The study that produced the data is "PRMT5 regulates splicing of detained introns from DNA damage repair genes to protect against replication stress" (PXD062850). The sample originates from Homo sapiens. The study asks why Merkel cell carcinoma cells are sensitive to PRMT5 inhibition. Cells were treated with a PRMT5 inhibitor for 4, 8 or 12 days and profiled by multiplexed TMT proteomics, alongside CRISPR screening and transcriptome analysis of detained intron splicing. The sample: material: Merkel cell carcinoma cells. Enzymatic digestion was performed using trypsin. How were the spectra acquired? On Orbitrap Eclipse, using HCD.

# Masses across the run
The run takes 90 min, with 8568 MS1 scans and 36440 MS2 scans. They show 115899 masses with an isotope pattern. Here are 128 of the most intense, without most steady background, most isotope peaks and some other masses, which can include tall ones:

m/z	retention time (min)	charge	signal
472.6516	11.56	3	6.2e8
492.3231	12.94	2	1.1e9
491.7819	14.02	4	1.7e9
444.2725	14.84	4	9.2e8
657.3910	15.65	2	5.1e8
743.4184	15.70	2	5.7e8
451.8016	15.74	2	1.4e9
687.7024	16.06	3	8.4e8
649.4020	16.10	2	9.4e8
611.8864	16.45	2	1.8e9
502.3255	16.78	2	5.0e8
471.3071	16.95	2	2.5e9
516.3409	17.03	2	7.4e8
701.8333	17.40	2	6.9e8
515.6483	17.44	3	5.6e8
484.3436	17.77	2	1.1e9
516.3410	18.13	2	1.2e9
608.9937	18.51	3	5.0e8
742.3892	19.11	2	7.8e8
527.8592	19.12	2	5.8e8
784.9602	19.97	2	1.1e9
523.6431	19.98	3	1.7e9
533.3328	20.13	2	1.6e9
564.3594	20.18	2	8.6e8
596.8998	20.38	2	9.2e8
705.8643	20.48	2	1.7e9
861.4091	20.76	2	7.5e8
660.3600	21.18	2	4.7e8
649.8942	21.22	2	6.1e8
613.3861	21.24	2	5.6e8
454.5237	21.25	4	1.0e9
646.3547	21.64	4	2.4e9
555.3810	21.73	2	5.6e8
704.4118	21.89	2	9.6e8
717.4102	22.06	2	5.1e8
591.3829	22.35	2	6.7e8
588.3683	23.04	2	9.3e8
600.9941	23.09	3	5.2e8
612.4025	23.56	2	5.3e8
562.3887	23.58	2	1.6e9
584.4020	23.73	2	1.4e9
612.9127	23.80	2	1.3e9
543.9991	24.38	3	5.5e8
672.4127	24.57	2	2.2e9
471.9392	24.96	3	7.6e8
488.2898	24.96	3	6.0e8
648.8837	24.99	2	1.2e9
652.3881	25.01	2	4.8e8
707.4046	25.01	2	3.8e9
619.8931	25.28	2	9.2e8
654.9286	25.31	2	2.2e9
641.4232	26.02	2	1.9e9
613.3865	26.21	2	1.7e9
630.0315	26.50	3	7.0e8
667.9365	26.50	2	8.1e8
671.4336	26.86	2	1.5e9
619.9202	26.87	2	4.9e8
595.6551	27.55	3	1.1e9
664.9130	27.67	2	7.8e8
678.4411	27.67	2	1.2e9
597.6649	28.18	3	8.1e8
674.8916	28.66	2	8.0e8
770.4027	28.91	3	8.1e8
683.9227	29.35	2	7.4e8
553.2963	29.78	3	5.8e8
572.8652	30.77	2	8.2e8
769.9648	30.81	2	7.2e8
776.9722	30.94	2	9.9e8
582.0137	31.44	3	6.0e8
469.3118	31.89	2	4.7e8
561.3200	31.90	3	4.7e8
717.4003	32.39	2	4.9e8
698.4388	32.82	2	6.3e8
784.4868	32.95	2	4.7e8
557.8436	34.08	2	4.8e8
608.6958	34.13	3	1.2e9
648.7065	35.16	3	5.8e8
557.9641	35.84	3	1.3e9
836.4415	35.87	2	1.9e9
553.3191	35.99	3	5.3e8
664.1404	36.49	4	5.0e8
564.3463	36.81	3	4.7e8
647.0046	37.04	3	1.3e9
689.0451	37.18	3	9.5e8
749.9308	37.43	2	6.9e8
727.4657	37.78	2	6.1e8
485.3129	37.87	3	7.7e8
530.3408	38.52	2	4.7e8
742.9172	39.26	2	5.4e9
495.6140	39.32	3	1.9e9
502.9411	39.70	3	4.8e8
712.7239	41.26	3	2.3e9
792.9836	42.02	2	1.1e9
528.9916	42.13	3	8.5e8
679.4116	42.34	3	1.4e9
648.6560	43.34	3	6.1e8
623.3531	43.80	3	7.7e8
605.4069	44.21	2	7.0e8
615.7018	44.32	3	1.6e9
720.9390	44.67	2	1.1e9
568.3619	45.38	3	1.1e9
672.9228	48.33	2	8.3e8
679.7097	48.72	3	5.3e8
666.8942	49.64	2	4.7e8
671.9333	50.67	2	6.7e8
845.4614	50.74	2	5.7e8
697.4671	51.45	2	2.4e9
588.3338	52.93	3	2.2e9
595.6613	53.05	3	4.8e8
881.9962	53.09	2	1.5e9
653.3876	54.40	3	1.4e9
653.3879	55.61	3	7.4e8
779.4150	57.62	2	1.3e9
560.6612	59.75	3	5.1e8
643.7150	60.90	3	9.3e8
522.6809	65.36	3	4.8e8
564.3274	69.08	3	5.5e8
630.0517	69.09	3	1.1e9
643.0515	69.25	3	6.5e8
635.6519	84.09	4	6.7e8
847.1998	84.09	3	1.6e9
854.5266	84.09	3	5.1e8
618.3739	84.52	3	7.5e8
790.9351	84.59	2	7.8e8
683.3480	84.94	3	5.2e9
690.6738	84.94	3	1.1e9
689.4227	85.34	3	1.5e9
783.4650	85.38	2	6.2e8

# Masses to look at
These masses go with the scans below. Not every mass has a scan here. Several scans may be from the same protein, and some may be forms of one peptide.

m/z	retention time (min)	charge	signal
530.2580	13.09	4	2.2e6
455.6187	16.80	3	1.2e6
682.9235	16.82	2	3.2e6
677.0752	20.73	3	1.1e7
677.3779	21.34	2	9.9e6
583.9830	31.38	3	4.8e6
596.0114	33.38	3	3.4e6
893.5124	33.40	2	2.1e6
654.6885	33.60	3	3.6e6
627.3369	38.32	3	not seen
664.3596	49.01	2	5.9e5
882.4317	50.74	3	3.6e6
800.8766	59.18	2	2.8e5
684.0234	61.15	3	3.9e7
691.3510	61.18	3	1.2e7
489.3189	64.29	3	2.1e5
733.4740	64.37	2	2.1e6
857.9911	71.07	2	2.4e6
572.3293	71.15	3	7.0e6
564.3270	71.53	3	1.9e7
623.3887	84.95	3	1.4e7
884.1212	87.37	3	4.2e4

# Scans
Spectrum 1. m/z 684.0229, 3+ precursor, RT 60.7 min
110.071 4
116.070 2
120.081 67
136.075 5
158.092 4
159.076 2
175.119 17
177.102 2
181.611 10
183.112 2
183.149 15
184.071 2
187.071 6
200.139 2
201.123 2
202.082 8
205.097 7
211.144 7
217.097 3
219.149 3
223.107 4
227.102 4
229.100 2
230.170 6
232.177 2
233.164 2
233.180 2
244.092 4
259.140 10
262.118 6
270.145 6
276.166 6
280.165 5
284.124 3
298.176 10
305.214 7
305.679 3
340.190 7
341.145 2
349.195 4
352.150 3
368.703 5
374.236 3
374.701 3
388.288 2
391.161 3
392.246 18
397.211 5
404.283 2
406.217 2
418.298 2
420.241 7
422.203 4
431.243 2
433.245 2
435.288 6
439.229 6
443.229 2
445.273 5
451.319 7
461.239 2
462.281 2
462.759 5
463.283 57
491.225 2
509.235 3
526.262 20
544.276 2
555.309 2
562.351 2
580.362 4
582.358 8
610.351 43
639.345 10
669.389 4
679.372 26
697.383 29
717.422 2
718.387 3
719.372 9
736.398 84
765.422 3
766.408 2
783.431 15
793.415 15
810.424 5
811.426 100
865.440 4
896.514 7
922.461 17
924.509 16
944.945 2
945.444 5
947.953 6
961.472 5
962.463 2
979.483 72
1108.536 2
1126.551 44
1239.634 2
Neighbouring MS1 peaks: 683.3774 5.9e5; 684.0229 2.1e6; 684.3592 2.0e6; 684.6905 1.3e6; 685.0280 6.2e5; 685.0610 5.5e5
Proposed sequence: [TMTpro]-SAFSNLFGGEPLSYTR
Probability correct: 99%
Protein: Transferrin receptor protein 1 (TFRC, P02786)
Assigned peaks: 811.43 (b5), 736.40 (y6), 979.48 (y9), 120.08 (imm F), 463.28 (b2), 1126.55 (y10), 610.35 (b3), 697.38 (b4), 679.37 (b4-H2O), 526.26 (y4), 392.25 (b1), 175.12 (y1), 922.46 (y8), 924.51 (b6), 183.15 (internal PL-CO), 783.43 (a5), 793.42 (b5-H2O), 639.35 (y5), 298.18 (internal PLS), 259.14 (y2-NH3), 719.37 (y6-NH3), 582.36 (a3), 202.08 (internal SN), 205.10 (internal FG), 211.14 (internal PL), 305.21 (tag ion), 896.51 (a6), 262.12 (internal FGG), 276.17 (y2), 435.29 (a2), 439.23 (y3), 187.07 (internal GE), 368.70 (y6++), 445.27 (b2-H2O), 280.17 (internal PLS-H2O), 961.47 (y9-H2O), 136.08 (imm Y), 244.09 (internal GGE), 669.39 (a4), 227.10 (internal EP), 865.44 (y7), 422.20 (y3-NH3), 158.09 (y1-NH3), 718.39 (y6-H2O), 509.24 (y4-NH3), 284.12 (internal GEP), 391.16 (internal FGGE), 352.15 (internal SYT), 184.07 (internal SN-H2O), 159.08 (internal GE-CO), 1108.54 (y10-H2O), 962.46 (y9-NH3), 341.15 (internal GGEP), 177.10 (internal FG-CO), 1239.63 (y11), 183.11 (internal LS-H2O), 461.24 (internal PLSY), 201.12 (internal LS)

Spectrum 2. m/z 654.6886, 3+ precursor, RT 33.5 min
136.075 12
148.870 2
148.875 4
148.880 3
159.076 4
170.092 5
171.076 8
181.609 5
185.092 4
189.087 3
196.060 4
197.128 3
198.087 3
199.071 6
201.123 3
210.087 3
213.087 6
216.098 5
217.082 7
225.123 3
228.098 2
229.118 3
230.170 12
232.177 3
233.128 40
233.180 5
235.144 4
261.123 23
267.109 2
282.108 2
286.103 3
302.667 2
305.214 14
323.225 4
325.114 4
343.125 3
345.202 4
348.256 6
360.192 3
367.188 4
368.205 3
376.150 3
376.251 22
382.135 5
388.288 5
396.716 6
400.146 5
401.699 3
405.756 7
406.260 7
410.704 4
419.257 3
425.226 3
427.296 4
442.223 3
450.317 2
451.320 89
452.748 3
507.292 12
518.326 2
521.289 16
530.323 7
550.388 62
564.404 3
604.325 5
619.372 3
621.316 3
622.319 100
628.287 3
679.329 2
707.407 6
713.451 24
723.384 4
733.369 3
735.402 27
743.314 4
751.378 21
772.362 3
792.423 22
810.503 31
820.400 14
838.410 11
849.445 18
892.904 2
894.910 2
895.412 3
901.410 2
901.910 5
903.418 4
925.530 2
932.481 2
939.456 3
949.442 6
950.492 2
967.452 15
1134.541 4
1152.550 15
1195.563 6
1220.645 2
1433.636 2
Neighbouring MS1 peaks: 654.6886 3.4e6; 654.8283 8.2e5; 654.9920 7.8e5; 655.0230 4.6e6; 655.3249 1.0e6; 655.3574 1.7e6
Proposed sequence: [TMTpro]-AMDIGGTSDPYVK[TMTpro]
Probability correct: 99%
Protein: Synaptotagmin-7 (SYT7, O43581)
Assigned peaks: 622.32 (b3), 451.32 (y1), 550.39 (y2), 233.13 (internal PY-CO), 810.50 (y4), 735.40 (b4), 713.45 (y3), 261.12 (internal PY), 376.25 (b1), 792.42 (b5), 849.45 (b6), 1152.55 (b9), 305.21 (tag ion), 507.29 (b2), 136.08 (imm Y), 171.08 (internal TS-H2O), 405.76 (y4++), 348.26 (a1), 213.09 (internal DP), 707.41 (a4), 216.10 (internal GGT), 185.09 (internal DP-CO), 159.08 (internal GT), 1134.54 (b9-H2O), 376.15 (internal DPY), 198.09 (internal GGT-H2O), 189.09 (internal TS), 360.19 (internal PYV), 201.12 (internal DI-CO), 229.12 (internal DI), 932.48 (b7-H2O), 925.53 (y5), 950.49 (b7)

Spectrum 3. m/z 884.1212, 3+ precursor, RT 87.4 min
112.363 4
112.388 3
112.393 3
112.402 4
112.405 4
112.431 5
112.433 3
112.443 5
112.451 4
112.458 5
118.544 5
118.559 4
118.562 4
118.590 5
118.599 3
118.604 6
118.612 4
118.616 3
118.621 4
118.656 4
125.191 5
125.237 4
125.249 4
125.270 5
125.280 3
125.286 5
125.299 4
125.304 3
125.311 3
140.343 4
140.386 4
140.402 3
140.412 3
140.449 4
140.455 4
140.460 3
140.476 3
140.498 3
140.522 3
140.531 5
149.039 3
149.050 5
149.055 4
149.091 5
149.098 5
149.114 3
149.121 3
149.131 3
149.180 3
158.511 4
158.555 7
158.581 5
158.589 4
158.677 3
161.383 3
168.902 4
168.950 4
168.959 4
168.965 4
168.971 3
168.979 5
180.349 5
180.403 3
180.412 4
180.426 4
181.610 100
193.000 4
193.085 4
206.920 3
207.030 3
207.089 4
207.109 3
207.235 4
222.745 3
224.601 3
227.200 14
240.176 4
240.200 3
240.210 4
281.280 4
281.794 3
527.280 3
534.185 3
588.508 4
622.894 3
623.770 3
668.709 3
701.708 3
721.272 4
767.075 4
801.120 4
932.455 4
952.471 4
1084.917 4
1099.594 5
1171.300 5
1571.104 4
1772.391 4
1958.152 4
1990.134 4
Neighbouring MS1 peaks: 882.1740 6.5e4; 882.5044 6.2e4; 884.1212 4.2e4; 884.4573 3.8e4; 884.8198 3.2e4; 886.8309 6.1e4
Proposed sequence: no confident match

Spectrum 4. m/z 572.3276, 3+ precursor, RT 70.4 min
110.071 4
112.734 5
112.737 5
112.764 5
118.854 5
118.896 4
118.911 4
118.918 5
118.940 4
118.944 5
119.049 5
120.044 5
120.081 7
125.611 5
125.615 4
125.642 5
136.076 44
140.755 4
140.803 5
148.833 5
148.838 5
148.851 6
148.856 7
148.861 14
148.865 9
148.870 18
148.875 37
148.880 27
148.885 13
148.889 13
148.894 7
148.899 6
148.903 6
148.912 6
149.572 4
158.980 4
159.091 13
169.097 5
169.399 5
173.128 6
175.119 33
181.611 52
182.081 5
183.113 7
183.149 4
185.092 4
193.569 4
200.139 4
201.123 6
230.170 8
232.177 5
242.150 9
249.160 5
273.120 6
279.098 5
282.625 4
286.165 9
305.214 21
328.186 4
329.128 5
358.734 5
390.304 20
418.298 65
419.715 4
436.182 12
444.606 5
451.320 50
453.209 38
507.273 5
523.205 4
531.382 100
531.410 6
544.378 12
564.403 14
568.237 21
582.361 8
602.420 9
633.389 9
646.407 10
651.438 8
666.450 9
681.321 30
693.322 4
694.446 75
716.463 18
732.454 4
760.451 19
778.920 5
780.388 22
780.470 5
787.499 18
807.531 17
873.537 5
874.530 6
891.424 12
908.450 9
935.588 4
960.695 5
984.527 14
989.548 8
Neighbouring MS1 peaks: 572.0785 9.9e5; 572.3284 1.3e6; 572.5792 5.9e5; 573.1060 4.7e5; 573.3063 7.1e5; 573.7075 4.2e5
Proposed sequence: [TMTpro]-ILYLQVLDYDR
Probability correct: 99%
Protein: Synaptotagmin-7 (SYT7, O43581)
Assigned peaks: 531.38 (b2), 694.45 (b3), 418.30 (b1), 136.08 (imm Y), 453.21 (y3), 175.12 (y1), 681.32 (y5), 780.39 (y6), 568.24 (y4), 305.21 (tag ion), 390.30 (a1), 807.53 (b4), 436.18 (y3-NH3), 891.42 (y7-NH3), 242.15 (internal LQ), 666.45 (a3), 908.45 (y7), 273.12 (y2-NH3), 279.10 (internal DY), 935.59 (b5), 328.19 (internal VLD)

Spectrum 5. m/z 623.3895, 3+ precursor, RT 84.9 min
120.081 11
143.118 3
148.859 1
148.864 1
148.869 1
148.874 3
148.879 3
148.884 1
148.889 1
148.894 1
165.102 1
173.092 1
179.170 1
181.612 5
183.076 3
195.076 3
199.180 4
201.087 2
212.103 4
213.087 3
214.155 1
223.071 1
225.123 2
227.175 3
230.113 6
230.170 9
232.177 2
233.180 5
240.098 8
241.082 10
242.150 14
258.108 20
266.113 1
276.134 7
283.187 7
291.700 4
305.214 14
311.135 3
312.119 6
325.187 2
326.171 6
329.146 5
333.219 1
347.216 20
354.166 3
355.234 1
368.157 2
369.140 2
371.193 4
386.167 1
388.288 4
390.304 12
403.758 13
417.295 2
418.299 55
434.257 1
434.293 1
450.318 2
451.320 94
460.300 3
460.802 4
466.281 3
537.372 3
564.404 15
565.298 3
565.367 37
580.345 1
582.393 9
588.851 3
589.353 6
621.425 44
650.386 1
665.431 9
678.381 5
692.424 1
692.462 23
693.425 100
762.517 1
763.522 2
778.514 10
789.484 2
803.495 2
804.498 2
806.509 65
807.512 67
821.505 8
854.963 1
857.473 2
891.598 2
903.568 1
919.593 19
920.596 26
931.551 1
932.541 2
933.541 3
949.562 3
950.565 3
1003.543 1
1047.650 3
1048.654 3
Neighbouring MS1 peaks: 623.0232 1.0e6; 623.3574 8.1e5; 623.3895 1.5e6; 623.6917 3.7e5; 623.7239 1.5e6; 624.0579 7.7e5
Proposed sequence: [TMTpro]-IIQFIQEQLK[TMTpro]
Probability correct: 99%
Protein: von Willebrand factor A domain-containing protein 3B (VWA3B, Q502W6)
Assigned peaks: 451.32 (y1), 807.51 (b4 M+1), 806.51 (b4), 418.30 (b1), 692.46 (y3), 919.59 (b5), 564.40 (y2), 305.21 (tag ion), 390.30 (a1), 120.08 (imm F), 778.51 (a4), 821.51 (y4), 371.19 (internal IQE), 466.28 (y5-H2O++), 1048.65 (b6 M+1), 949.56 (y5), 1047.65 (b6), 932.54 (y5-NH3), 368.16 (internal QEQ-H2O), 789.48 (b4-NH3), 891.60 (a5), 803.50 (y4-H2O), 386.17 (internal QEQ), 434.29 (y1-NH3), 931.55 (y5-H2O)

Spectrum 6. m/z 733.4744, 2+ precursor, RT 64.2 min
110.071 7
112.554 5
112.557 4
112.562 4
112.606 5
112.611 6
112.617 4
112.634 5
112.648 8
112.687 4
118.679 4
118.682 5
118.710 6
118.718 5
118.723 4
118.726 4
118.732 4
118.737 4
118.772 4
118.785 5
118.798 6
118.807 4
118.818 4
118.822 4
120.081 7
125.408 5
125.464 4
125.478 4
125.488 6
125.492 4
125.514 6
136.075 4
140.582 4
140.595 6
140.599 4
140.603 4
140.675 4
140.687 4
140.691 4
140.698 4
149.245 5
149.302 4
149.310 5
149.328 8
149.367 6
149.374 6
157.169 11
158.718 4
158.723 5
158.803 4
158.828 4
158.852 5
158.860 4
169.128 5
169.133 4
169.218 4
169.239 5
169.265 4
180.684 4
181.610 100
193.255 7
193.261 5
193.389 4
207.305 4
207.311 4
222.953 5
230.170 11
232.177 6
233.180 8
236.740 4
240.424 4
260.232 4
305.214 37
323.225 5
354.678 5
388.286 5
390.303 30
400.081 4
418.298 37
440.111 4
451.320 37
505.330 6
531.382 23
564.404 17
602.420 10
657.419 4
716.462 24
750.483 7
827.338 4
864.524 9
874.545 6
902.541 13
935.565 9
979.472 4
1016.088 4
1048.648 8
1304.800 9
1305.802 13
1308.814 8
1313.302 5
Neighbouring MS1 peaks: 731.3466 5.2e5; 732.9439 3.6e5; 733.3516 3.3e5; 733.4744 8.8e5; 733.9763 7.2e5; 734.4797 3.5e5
Proposed sequence: [TMTpro]-ILANWLK[TMTpro]
Probability correct: 99%
Protein: Germinal-center associated nuclear protein (MCM3AP, O60318)
Assigned peaks: 451.32 (y1), 305.21 (tag ion), 418.30 (b1), 390.30 (a1), 716.46 (b4), 531.38 (b2), 564.40 (y2), 902.54 (b5), 602.42 (b3), 864.52 (y4), 935.57 (y5), 1048.65 (y6), 750.48 (y3), 874.55 (a5)

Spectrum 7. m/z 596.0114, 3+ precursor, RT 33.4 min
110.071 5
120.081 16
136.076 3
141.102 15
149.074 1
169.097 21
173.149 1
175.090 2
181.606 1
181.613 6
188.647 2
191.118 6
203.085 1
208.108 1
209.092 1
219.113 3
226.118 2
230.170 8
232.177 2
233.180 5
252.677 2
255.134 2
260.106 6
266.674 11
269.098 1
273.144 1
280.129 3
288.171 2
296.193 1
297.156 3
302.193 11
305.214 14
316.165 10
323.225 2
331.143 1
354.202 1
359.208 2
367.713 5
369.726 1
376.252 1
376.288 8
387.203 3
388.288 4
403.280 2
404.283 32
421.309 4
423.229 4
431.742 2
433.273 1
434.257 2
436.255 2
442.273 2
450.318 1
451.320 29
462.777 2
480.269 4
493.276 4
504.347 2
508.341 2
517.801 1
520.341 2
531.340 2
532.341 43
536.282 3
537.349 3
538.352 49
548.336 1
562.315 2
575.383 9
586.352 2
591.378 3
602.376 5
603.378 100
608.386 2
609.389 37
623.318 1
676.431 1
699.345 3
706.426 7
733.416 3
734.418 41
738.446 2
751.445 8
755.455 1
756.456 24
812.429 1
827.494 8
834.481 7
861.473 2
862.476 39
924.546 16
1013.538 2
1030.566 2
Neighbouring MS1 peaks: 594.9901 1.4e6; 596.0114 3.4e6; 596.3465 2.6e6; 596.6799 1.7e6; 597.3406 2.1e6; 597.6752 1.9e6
Proposed sequence: [TMTpro]-VQAMQPAFASK[TMTpro]
Probability correct: 99%
Protein: E3 ubiquitin-protein ligase UBR5 (UBR5, O95071)
Assigned peaks: 603.38 (b3), 538.35 (y2), 532.34 (b2), 734.42 (b4), 862.48 (b5), 609.39 (y3), 404.28 (b1), 451.32 (y1), 756.46 (y4), 169.10 (internal PA), 120.08 (imm F), 924.55 (y6), 141.10 (internal PA-CO), 305.21 (tag ion), 316.17 (internal PAF), 575.38 (a3), 827.49 (y5), 376.29 (a1), 834.48 (a5), 706.43 (a4), 191.12 (internal AF-CO), 260.11 (internal MQ), 219.11 (internal AF), 591.38 (y3-H2O), 387.20 (internal PAFA), 297.16 (internal QPA), 504.35 (a2), 462.78 (y6++), 586.35 (b3-NH3), 1013.54 (b7-NH3), 520.34 (y2-H2O), 226.12 (internal QP), 175.09 (internal AM-CO), 1030.57 (b7), 738.45 (y4-H2O), 517.80 (y7-H2O++), 331.14 (internal QAM), 203.09 (internal AM), 369.73 (y4-H2O++), 296.19 (y3-H2O++)

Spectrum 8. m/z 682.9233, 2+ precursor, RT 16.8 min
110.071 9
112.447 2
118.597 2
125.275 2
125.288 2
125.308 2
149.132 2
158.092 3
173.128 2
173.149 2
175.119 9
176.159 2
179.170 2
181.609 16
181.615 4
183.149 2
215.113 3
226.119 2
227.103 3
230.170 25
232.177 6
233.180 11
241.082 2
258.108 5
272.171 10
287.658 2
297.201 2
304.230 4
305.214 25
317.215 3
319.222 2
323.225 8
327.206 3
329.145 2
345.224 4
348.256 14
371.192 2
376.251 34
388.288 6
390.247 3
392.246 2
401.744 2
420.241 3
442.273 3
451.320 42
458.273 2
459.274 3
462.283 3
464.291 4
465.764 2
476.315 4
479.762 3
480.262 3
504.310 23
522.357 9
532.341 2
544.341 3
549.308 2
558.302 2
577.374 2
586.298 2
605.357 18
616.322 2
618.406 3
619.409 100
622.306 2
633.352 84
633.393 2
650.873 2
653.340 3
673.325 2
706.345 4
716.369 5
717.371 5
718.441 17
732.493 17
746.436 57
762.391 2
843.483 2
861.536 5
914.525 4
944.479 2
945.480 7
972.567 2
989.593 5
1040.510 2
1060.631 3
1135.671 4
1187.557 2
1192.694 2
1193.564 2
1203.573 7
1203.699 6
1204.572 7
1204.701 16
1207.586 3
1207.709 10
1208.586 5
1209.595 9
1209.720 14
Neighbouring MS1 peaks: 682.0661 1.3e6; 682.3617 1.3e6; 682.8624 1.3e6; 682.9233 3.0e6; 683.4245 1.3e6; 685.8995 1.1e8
Proposed sequence: [TMTpro]-AQELPAK[TMTpro]
Probability correct: 99%
Protein: Synaptotagmin-7 (SYT7, O43581)
Assigned peaks: 619.41 (y3), 633.35 (b3), 746.44 (b4), 451.32 (y1), 376.25 (b1), 305.21 (tag ion), 504.31 (b2), 605.36 (a3), 718.44 (a4), 732.49 (y4), 348.26 (a1), 522.36 (y2), 861.54 (y5), 258.11 (internal QE), 989.59 (y6), 914.53 (b6), 476.32 (a2), 616.32 (b3-NH3), 371.19 (internal QEL), 972.57 (y6-NH3), 843.48 (b5)

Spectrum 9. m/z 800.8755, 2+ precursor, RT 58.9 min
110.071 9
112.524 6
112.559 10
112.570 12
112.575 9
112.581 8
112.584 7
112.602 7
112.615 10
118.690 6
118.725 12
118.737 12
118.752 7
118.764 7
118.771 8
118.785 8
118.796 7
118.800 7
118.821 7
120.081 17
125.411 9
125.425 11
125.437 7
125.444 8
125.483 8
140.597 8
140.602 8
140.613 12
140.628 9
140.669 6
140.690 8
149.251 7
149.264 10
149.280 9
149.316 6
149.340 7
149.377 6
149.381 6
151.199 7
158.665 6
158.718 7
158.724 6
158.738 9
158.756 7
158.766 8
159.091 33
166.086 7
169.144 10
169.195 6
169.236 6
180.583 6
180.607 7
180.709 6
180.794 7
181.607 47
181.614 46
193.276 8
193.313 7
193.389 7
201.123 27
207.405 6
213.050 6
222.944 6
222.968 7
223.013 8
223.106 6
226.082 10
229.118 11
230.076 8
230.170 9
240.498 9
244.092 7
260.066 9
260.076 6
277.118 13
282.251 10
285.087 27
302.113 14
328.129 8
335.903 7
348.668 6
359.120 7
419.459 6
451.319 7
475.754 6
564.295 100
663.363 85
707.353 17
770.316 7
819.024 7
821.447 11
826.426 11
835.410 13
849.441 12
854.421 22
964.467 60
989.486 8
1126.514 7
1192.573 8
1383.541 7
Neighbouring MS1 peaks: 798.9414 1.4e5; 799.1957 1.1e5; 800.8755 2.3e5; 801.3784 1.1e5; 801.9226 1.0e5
Proposed sequence: [TMTpro]-SGDVWDIDNEF
Probability correct: 99%
Protein: Transferrin receptor protein 1 (TFRC, P02786)
Assigned peaks: 564.30 (b3), 663.36 (b4), 964.47 (b6), 159.09 (imm W), 120.08 (imm F), 277.12 (y2-H2O), 849.44 (b5), 821.45 (a5), 1192.57 (b8), 166.09 (y1), 359.12 (internal DNE)

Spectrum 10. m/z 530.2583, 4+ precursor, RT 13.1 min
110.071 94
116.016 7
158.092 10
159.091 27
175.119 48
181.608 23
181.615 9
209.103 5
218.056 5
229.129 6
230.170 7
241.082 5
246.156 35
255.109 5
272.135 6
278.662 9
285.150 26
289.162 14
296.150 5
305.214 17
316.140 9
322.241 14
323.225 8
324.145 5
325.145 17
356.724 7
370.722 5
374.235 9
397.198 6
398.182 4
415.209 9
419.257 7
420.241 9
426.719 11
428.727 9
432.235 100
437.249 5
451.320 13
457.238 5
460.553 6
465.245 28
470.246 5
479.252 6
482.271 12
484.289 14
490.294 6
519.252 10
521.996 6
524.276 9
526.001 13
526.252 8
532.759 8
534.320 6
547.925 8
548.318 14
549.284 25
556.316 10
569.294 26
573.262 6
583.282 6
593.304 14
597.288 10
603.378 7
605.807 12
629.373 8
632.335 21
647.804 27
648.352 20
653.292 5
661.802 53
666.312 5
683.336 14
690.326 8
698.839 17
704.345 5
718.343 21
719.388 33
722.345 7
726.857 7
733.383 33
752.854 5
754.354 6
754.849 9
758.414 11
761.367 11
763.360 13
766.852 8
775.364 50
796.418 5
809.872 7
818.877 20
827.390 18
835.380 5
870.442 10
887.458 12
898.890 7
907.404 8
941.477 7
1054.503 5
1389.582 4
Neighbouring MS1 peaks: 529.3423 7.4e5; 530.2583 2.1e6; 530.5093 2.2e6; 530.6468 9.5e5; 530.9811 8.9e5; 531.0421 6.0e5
Proposed sequence: [TMTpro]-C[Carbamidomethyl]QEADREELNHWAR
Probability correct: 99%
Protein: Protein CBFA2T3 (CBFA2T3, O75081)
Assigned peaks: 432.24 (y3), 110.07 (imm H), 661.80 (b8++), 775.36 (b10++), 175.12 (y1), 246.16 (y2), 465.25 (b1), 159.09 (imm W), 569.29 (y4), 285.15 (y4++), 718.34 (b9++), 818.88 (y13-NH3++), 827.39 (y13++), 305.21 (tag ion), 698.84 (y11++), 593.30 (b2), 683.34 (y5), 763.36 (y12++), 526.00 (parent-NH3++++), 605.81 (y9++), 158.09 (y1-NH3), 754.85 (y12-NH3++), 415.21 (y3-NH3), 526.25 (parent-NH3++++ M+1), 766.85 (b10-NH3++), 690.33 (y11-NH3++), 532.76 (b6++), 722.35 (b3), 229.13 (y2-NH3), 272.14 (internal DR), 754.35 (y12-H2O++), 437.25 (a1), 835.38 (b11-NH3++), 1054.50 (y8), 324.15 (internal HW), 796.42 (y6), 296.15 (internal HW-CO), 666.31 (y5-NH3), 653.29 (b8-NH3++)

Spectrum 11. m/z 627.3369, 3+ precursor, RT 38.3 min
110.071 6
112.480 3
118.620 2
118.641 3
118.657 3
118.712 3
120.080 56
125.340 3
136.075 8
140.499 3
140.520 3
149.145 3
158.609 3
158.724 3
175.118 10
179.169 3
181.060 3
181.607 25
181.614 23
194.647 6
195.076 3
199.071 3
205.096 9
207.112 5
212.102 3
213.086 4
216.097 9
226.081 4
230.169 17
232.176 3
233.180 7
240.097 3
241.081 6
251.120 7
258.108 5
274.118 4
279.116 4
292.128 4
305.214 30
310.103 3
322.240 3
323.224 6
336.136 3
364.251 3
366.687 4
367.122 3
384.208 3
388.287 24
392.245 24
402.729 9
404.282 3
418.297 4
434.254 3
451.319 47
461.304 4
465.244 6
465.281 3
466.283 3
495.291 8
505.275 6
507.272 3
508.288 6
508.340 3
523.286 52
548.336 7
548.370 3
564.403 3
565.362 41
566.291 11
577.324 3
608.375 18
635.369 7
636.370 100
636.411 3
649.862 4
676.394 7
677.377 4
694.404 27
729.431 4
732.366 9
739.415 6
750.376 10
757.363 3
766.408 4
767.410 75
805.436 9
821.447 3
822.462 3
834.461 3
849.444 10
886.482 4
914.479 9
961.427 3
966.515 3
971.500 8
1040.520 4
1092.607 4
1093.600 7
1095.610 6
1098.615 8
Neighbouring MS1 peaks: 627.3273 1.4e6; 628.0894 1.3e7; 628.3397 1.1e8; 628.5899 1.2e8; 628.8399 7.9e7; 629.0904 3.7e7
Proposed sequence: [TMTpro]-SMIMFGSQENK[TMTpro]
Probability correct: 99%
Protein: E3 ubiquitin-protein ligase UBR5 (UBR5, O95071)
Assigned peaks: 636.37 (b3), 767.41 (b4), 120.08 (imm F), 523.29 (b2), 451.32 (y1), 565.36 (y2), 305.21 (tag ion), 694.40 (y3), 392.25 (b1), 608.38 (a3), 205.10 (internal FG), 805.44 (y4-NH3), 216.10 (internal SQ), 402.73 (y4-H2O++), 914.48 (b5), 971.50 (b6), 495.29 (a2), 676.39 (y3-H2O), 251.12 (internal MF-CO), 548.34 (y2-NH3), 505.28 (b2-H2O), 739.42 (a4), 258.11 (internal QE), 1040.52 (b7-H2O), 274.12 (internal FGS-H2O), 292.13 (internal FGS), 279.12 (internal MF), 886.48 (a5), 677.38 (y3-NH3), 240.10 (internal QE-H2O), 336.14 (internal MFG), 822.46 (y4), 364.25 (a1), 966.52 (y6)

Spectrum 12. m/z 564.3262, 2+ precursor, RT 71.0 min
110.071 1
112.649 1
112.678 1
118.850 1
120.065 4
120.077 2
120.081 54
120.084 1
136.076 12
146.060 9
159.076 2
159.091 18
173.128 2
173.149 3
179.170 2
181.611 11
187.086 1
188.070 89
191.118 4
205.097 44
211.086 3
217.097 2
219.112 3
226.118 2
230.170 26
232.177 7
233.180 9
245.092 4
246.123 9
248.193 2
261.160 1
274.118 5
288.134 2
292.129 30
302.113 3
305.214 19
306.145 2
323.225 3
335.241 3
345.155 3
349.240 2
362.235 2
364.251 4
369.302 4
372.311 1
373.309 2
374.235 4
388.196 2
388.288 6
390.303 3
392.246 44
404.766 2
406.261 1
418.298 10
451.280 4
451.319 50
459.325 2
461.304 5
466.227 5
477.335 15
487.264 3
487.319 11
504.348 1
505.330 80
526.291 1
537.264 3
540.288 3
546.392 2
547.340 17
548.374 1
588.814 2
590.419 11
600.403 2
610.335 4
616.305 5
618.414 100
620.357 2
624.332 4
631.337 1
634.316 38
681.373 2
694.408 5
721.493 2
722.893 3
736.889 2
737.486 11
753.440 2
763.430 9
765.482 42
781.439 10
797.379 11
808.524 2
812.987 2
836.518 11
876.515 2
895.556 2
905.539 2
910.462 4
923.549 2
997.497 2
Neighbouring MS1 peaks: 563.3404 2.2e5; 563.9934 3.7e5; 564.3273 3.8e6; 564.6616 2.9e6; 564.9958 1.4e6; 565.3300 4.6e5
Proposed sequence: [TMTpro]-SIIFASW
Probability correct: 99%
Protein: Transferrin receptor protein 1 (TFRC, P02786)
Assigned peaks: 618.41 (b3), 505.33 (b2), 120.08 (imm F), 205.10 (y1), 392.25 (b1), 765.48 (b4), 292.13 (y2), 305.21 (tag ion), 159.09 (imm W), 477.34 (a2), 590.42 (a3), 836.52 (b5), 737.49 (a4), 487.32 (b2-H2O), 274.12 (y2-H2O), 364.25 (a1), 191.12 (internal FA-CO), 345.16 (y3-H2O), 219.11 (internal FA), 923.55 (b6), 905.54 (b6-H2O), 808.52 (a5), 159.08 (internal AS), 306.15 (internal FAS), 288.13 (internal FAS-H2O), 600.40 (b3-H2O), 895.56 (a6), 261.16 (internal IF), 187.09 (y1-H2O)

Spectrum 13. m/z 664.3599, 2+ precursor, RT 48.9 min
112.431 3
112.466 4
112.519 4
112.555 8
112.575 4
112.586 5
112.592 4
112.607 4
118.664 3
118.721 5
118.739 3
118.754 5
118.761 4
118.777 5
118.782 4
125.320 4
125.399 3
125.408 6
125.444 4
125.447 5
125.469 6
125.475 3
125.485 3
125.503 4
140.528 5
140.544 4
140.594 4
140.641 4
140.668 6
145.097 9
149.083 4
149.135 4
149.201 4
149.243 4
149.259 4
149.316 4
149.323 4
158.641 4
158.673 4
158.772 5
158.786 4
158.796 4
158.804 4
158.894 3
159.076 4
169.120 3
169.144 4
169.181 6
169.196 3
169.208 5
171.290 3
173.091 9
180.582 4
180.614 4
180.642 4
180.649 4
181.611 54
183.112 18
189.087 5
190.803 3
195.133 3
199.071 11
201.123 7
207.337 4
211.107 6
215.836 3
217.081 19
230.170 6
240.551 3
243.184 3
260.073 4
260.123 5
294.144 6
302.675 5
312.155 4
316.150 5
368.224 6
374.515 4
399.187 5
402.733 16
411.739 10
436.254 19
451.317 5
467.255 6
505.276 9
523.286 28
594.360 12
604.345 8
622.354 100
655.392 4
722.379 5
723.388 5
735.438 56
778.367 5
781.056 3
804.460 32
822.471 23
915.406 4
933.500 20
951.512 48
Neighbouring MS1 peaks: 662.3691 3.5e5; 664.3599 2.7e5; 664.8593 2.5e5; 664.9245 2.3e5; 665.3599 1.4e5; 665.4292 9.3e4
Proposed sequence: [TMTpro]-MSVLSEVTAS
Probability correct: 98%
Protein: Armadillo repeat-containing protein 8 (ARMC8, Q8IUR7)
Assigned peaks: 622.35 (b3), 735.44 (b4), 951.51 (b6), 804.46 (b5-H2O), 523.29 (b2), 822.47 (b5), 933.50 (b6-H2O), 217.08 (internal SE), 436.25 (b1), 183.11 (internal LS-H2O), 594.36 (a3), 199.07 (internal SE-H2O), 505.28 (b2-H2O), 173.09 (internal TA), 145.10 (internal TA-CO), 604.35 (b3-H2O), 201.12 (internal LS), 316.15 (internal SEV), 260.12 (y3-H2O), 189.09 (internal SE-CO), 159.08 (y2-H2O)

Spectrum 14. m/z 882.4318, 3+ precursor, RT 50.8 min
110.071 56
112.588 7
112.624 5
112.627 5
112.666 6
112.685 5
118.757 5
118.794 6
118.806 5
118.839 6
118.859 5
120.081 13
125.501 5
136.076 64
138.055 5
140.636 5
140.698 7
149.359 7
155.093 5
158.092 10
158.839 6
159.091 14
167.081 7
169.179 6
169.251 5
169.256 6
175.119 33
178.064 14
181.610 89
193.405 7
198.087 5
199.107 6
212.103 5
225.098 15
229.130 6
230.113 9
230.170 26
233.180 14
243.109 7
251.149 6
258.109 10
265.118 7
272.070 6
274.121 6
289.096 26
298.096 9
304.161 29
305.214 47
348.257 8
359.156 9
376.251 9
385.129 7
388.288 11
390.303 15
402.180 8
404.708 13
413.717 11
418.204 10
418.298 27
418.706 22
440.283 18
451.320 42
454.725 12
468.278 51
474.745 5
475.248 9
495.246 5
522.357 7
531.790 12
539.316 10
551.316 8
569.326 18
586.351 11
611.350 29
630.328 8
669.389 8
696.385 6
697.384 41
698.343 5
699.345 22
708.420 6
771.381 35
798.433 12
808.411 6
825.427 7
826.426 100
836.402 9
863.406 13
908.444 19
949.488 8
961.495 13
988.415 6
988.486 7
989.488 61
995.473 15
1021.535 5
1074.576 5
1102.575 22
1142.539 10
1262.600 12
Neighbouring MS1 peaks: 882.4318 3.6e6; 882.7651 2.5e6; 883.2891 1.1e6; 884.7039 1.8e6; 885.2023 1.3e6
Proposed sequence: [TMTpro]-YTQEYIC[Carbamidomethyl]QIFSHC[Carbamidomethyl]C[Carbamidomethyl]K[TMTpro]
Probability correct: 99%
Protein: Armadillo repeat-containing protein 8 (ARMC8, Q8IUR7)
Assigned peaks: 826.43 (b4), 136.08 (imm Y), 989.49 (b5), 110.07 (imm H), 468.28 (b1), 305.21 (tag ion), 451.32 (y1), 697.38 (b3), 771.38 (y3), 611.35 (y2), 289.10 (internal C[Carbamidomethyl]Q), 1102.58 (b6), 908.44 (y4), 440.28 (a1), 569.33 (b2), 995.47 (y5), 225.10 (internal SH), 120.08 (imm F), 961.50 (a5), 798.43 (a4), 1262.60 (b7), 454.73 (y4++), 258.11 (internal QE), 1142.54 (y6), 359.16 (internal TQE), 230.11 (internal TQ), 298.10 (internal HC[Carbamidomethyl]), 402.18 (internal IC[Carbamidomethyl]Q), 551.32 (b2-H2O), 669.39 (a3), 385.13 (internal SHC[Carbamidomethyl]), 808.41 (b4-H2O), 274.12 (internal IC[Carbamidomethyl]), 212.10 (internal TQ-H2O), 1074.58 (a6)

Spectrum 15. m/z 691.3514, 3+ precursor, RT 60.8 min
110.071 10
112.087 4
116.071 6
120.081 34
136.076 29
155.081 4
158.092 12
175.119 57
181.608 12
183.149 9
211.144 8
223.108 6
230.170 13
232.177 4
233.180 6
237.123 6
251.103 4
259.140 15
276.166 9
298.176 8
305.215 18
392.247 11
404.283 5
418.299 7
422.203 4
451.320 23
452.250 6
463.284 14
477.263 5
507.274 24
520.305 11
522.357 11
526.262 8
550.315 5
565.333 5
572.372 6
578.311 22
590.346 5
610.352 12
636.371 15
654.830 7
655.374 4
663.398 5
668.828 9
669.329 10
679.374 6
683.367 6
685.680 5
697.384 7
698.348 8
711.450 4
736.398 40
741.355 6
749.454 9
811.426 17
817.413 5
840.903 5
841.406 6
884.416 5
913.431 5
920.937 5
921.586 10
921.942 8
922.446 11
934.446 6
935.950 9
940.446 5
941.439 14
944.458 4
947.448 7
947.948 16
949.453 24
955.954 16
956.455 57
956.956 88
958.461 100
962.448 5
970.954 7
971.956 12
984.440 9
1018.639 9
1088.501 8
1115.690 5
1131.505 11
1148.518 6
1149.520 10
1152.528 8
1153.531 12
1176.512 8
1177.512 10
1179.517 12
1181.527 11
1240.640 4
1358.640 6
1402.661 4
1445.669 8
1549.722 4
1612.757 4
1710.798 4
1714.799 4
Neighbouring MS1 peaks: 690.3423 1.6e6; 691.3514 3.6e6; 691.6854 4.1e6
Relative to scan 1, this peptide measures about 21.99 Da heavier. Recurring here: scan 1's b2, b3, b4, b5, y1, y2, y4 and y6.
Proposed sequence: [TMTpro]-SAFSNLFGGEPLSYTR plus a sodium ion in place of a proton (+21.982 Da), site not determined
Probability correct: 90%
Protein: Transferrin receptor protein 1 (TFRC, P02786)
Assigned peaks: 175.12 (y1), 736.40 (y6), 120.08 (imm F), 136.08 (imm Y), 305.22 (tag ion), 811.43 (b5), 259.14 (y2-NH3), 463.28 (b2), 610.35 (b3), 158.09 (y1-NH3), 1131.51 (y10-NH3), 392.25 (b1), 276.17 (y2), 984.44 (y9-NH3), 298.18 (internal PLS), 526.26 (y4), 1445.67 (y13-NH3), 697.38 (b4), 679.37 (b4-H2O), 1358.64 (y12-NH3), 841.41 (y15++ M+1), 840.90 (y15++), 685.68 (parent-NH3+++), 112.09 (imm R-NH3), 422.20 (y3-NH3)

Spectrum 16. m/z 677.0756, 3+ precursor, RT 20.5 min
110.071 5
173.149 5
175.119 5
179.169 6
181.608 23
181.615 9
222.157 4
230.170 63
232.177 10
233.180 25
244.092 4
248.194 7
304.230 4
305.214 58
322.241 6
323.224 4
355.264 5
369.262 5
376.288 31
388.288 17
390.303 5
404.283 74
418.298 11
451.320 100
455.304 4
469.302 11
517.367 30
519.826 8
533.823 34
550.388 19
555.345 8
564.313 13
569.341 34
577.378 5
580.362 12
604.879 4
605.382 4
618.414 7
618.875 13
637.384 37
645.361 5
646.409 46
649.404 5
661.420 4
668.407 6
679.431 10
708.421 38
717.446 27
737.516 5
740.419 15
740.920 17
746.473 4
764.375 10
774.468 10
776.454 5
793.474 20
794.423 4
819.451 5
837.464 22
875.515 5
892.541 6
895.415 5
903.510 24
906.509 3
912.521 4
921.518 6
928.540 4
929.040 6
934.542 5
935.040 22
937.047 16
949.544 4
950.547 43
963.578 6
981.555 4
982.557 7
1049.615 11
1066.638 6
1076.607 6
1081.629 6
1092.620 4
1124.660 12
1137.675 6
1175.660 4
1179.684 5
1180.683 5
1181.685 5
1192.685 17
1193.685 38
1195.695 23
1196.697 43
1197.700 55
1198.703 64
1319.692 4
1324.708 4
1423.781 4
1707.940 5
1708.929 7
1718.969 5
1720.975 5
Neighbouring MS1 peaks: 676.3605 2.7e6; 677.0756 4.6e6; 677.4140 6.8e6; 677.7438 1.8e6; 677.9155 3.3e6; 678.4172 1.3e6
Proposed sequence: [TMTpro]-K[TMTpro]AEEAVNEVK[TMTpro]
Probability correct: 99%
Protein: Protein CBFA2T3 (CBFA2T3, O75081) (or a close relative)
Assigned peaks: 451.32 (y1), 305.21 (tag ion), 569.34 (b5++), 533.82 (b4++), 793.47 (y4), 550.39 (y2), 740.92 (b8++ M+1), 740.42 (b8++), 618.88 (b6++), 469.30 (b3++), 1049.62 (b4-NH3), 679.43 (y3), 1066.64 (b4), 892.54 (y5), 1137.68 (b5), 963.58 (y6), 737.52 (b1), 369.26 (b1++), 875.52 (y5-NH3), 776.45 (y4-NH3), 1092.62 (y7), 661.42 (y3-H2O)

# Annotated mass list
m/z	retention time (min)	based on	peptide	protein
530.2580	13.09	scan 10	[TMTpro]-C[Carbamidomethyl]QEADREELNHWAR	CBFA2T3
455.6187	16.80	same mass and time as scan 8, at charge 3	[TMTpro]-AQELPAK[TMTpro]	SYT7
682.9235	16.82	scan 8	[TMTpro]-AQELPAK[TMTpro]	SYT7
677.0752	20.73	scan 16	[TMTpro]-K[TMTpro]AEEAVNEVK[TMTpro]	CBFA2T3 (or a close relative)
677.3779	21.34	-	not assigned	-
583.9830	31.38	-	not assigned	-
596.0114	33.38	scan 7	[TMTpro]-VQAMQPAFASK[TMTpro]	UBR5
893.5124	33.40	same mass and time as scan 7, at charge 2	[TMTpro]-VQAMQPAFASK[TMTpro]	UBR5
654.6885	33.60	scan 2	[TMTpro]-AMDIGGTSDPYVK[TMTpro]	SYT7
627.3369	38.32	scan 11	[TMTpro]-SMIMFGSQENK[TMTpro]	UBR5
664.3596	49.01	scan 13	[TMTpro]-MSVLSEVTAS	ARMC8
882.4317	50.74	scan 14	[TMTpro]-YTQEYIC[Carbamidomethyl]QIFSHC[Carbamidomethyl]C[Carbamidomethyl]K[TMTpro]	ARMC8
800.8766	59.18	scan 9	[TMTpro]-SGDVWDIDNEF	TFRC
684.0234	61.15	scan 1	[TMTpro]-SAFSNLFGGEPLSYTR	TFRC
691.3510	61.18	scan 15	[TMTpro]-SAFSNLFGGEPLSYTR plus a sodium ion in place of a proton (+21.982 Da), site not determined	TFRC
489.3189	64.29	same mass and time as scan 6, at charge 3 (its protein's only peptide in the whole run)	[TMTpro]-ILANWLK[TMTpro]	MCM3AP (rests on one peptide)
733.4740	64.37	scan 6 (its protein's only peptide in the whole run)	[TMTpro]-ILANWLK[TMTpro]	MCM3AP (rests on one peptide)
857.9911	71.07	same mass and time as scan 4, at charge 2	[TMTpro]-ILYLQVLDYDR	SYT7
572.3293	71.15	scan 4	[TMTpro]-ILYLQVLDYDR	SYT7
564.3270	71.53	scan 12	[TMTpro]-SIIFASW	TFRC
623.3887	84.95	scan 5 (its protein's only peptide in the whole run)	[TMTpro]-IIQFIQEQLK[TMTpro]	VWA3B (rests on one peptide)
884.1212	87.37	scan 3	not assigned	-

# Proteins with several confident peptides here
- Scans 1, 9, 12 and 15: 3 peptides of Transferrin receptor protein 1 (TFRC, P02786). These scans cover residues 7-22, 447-453 and 750-760 of its 760 residues.
- Scans 2, 4 and 8: 3 peptides of Synaptotagmin-7 (SYT7, O43581). These scans cover residues 159-165, 218-228 and 295-307 of its 403 residues.
- Scans 7 and 11: 2 peptides of E3 ubiquitin-protein ligase UBR5 (UBR5, O95071). These scans cover residues 1341-1351 and 2405-2415 of its 2799 residues.
- Scans 10 and 16: 2 peptides of Protein CBFA2T3 (CBFA2T3, O75081). These scans cover residues 423-436 and 489-498 of its 653 residues. 1 of the peptides could also come from a close relative.
- Scans 13 and 14: 2 peptides of Armadillo repeat-containing protein 8 (ARMC8, Q8IUR7). These scans cover residues 11-20 and 162-176 of its 673 residues.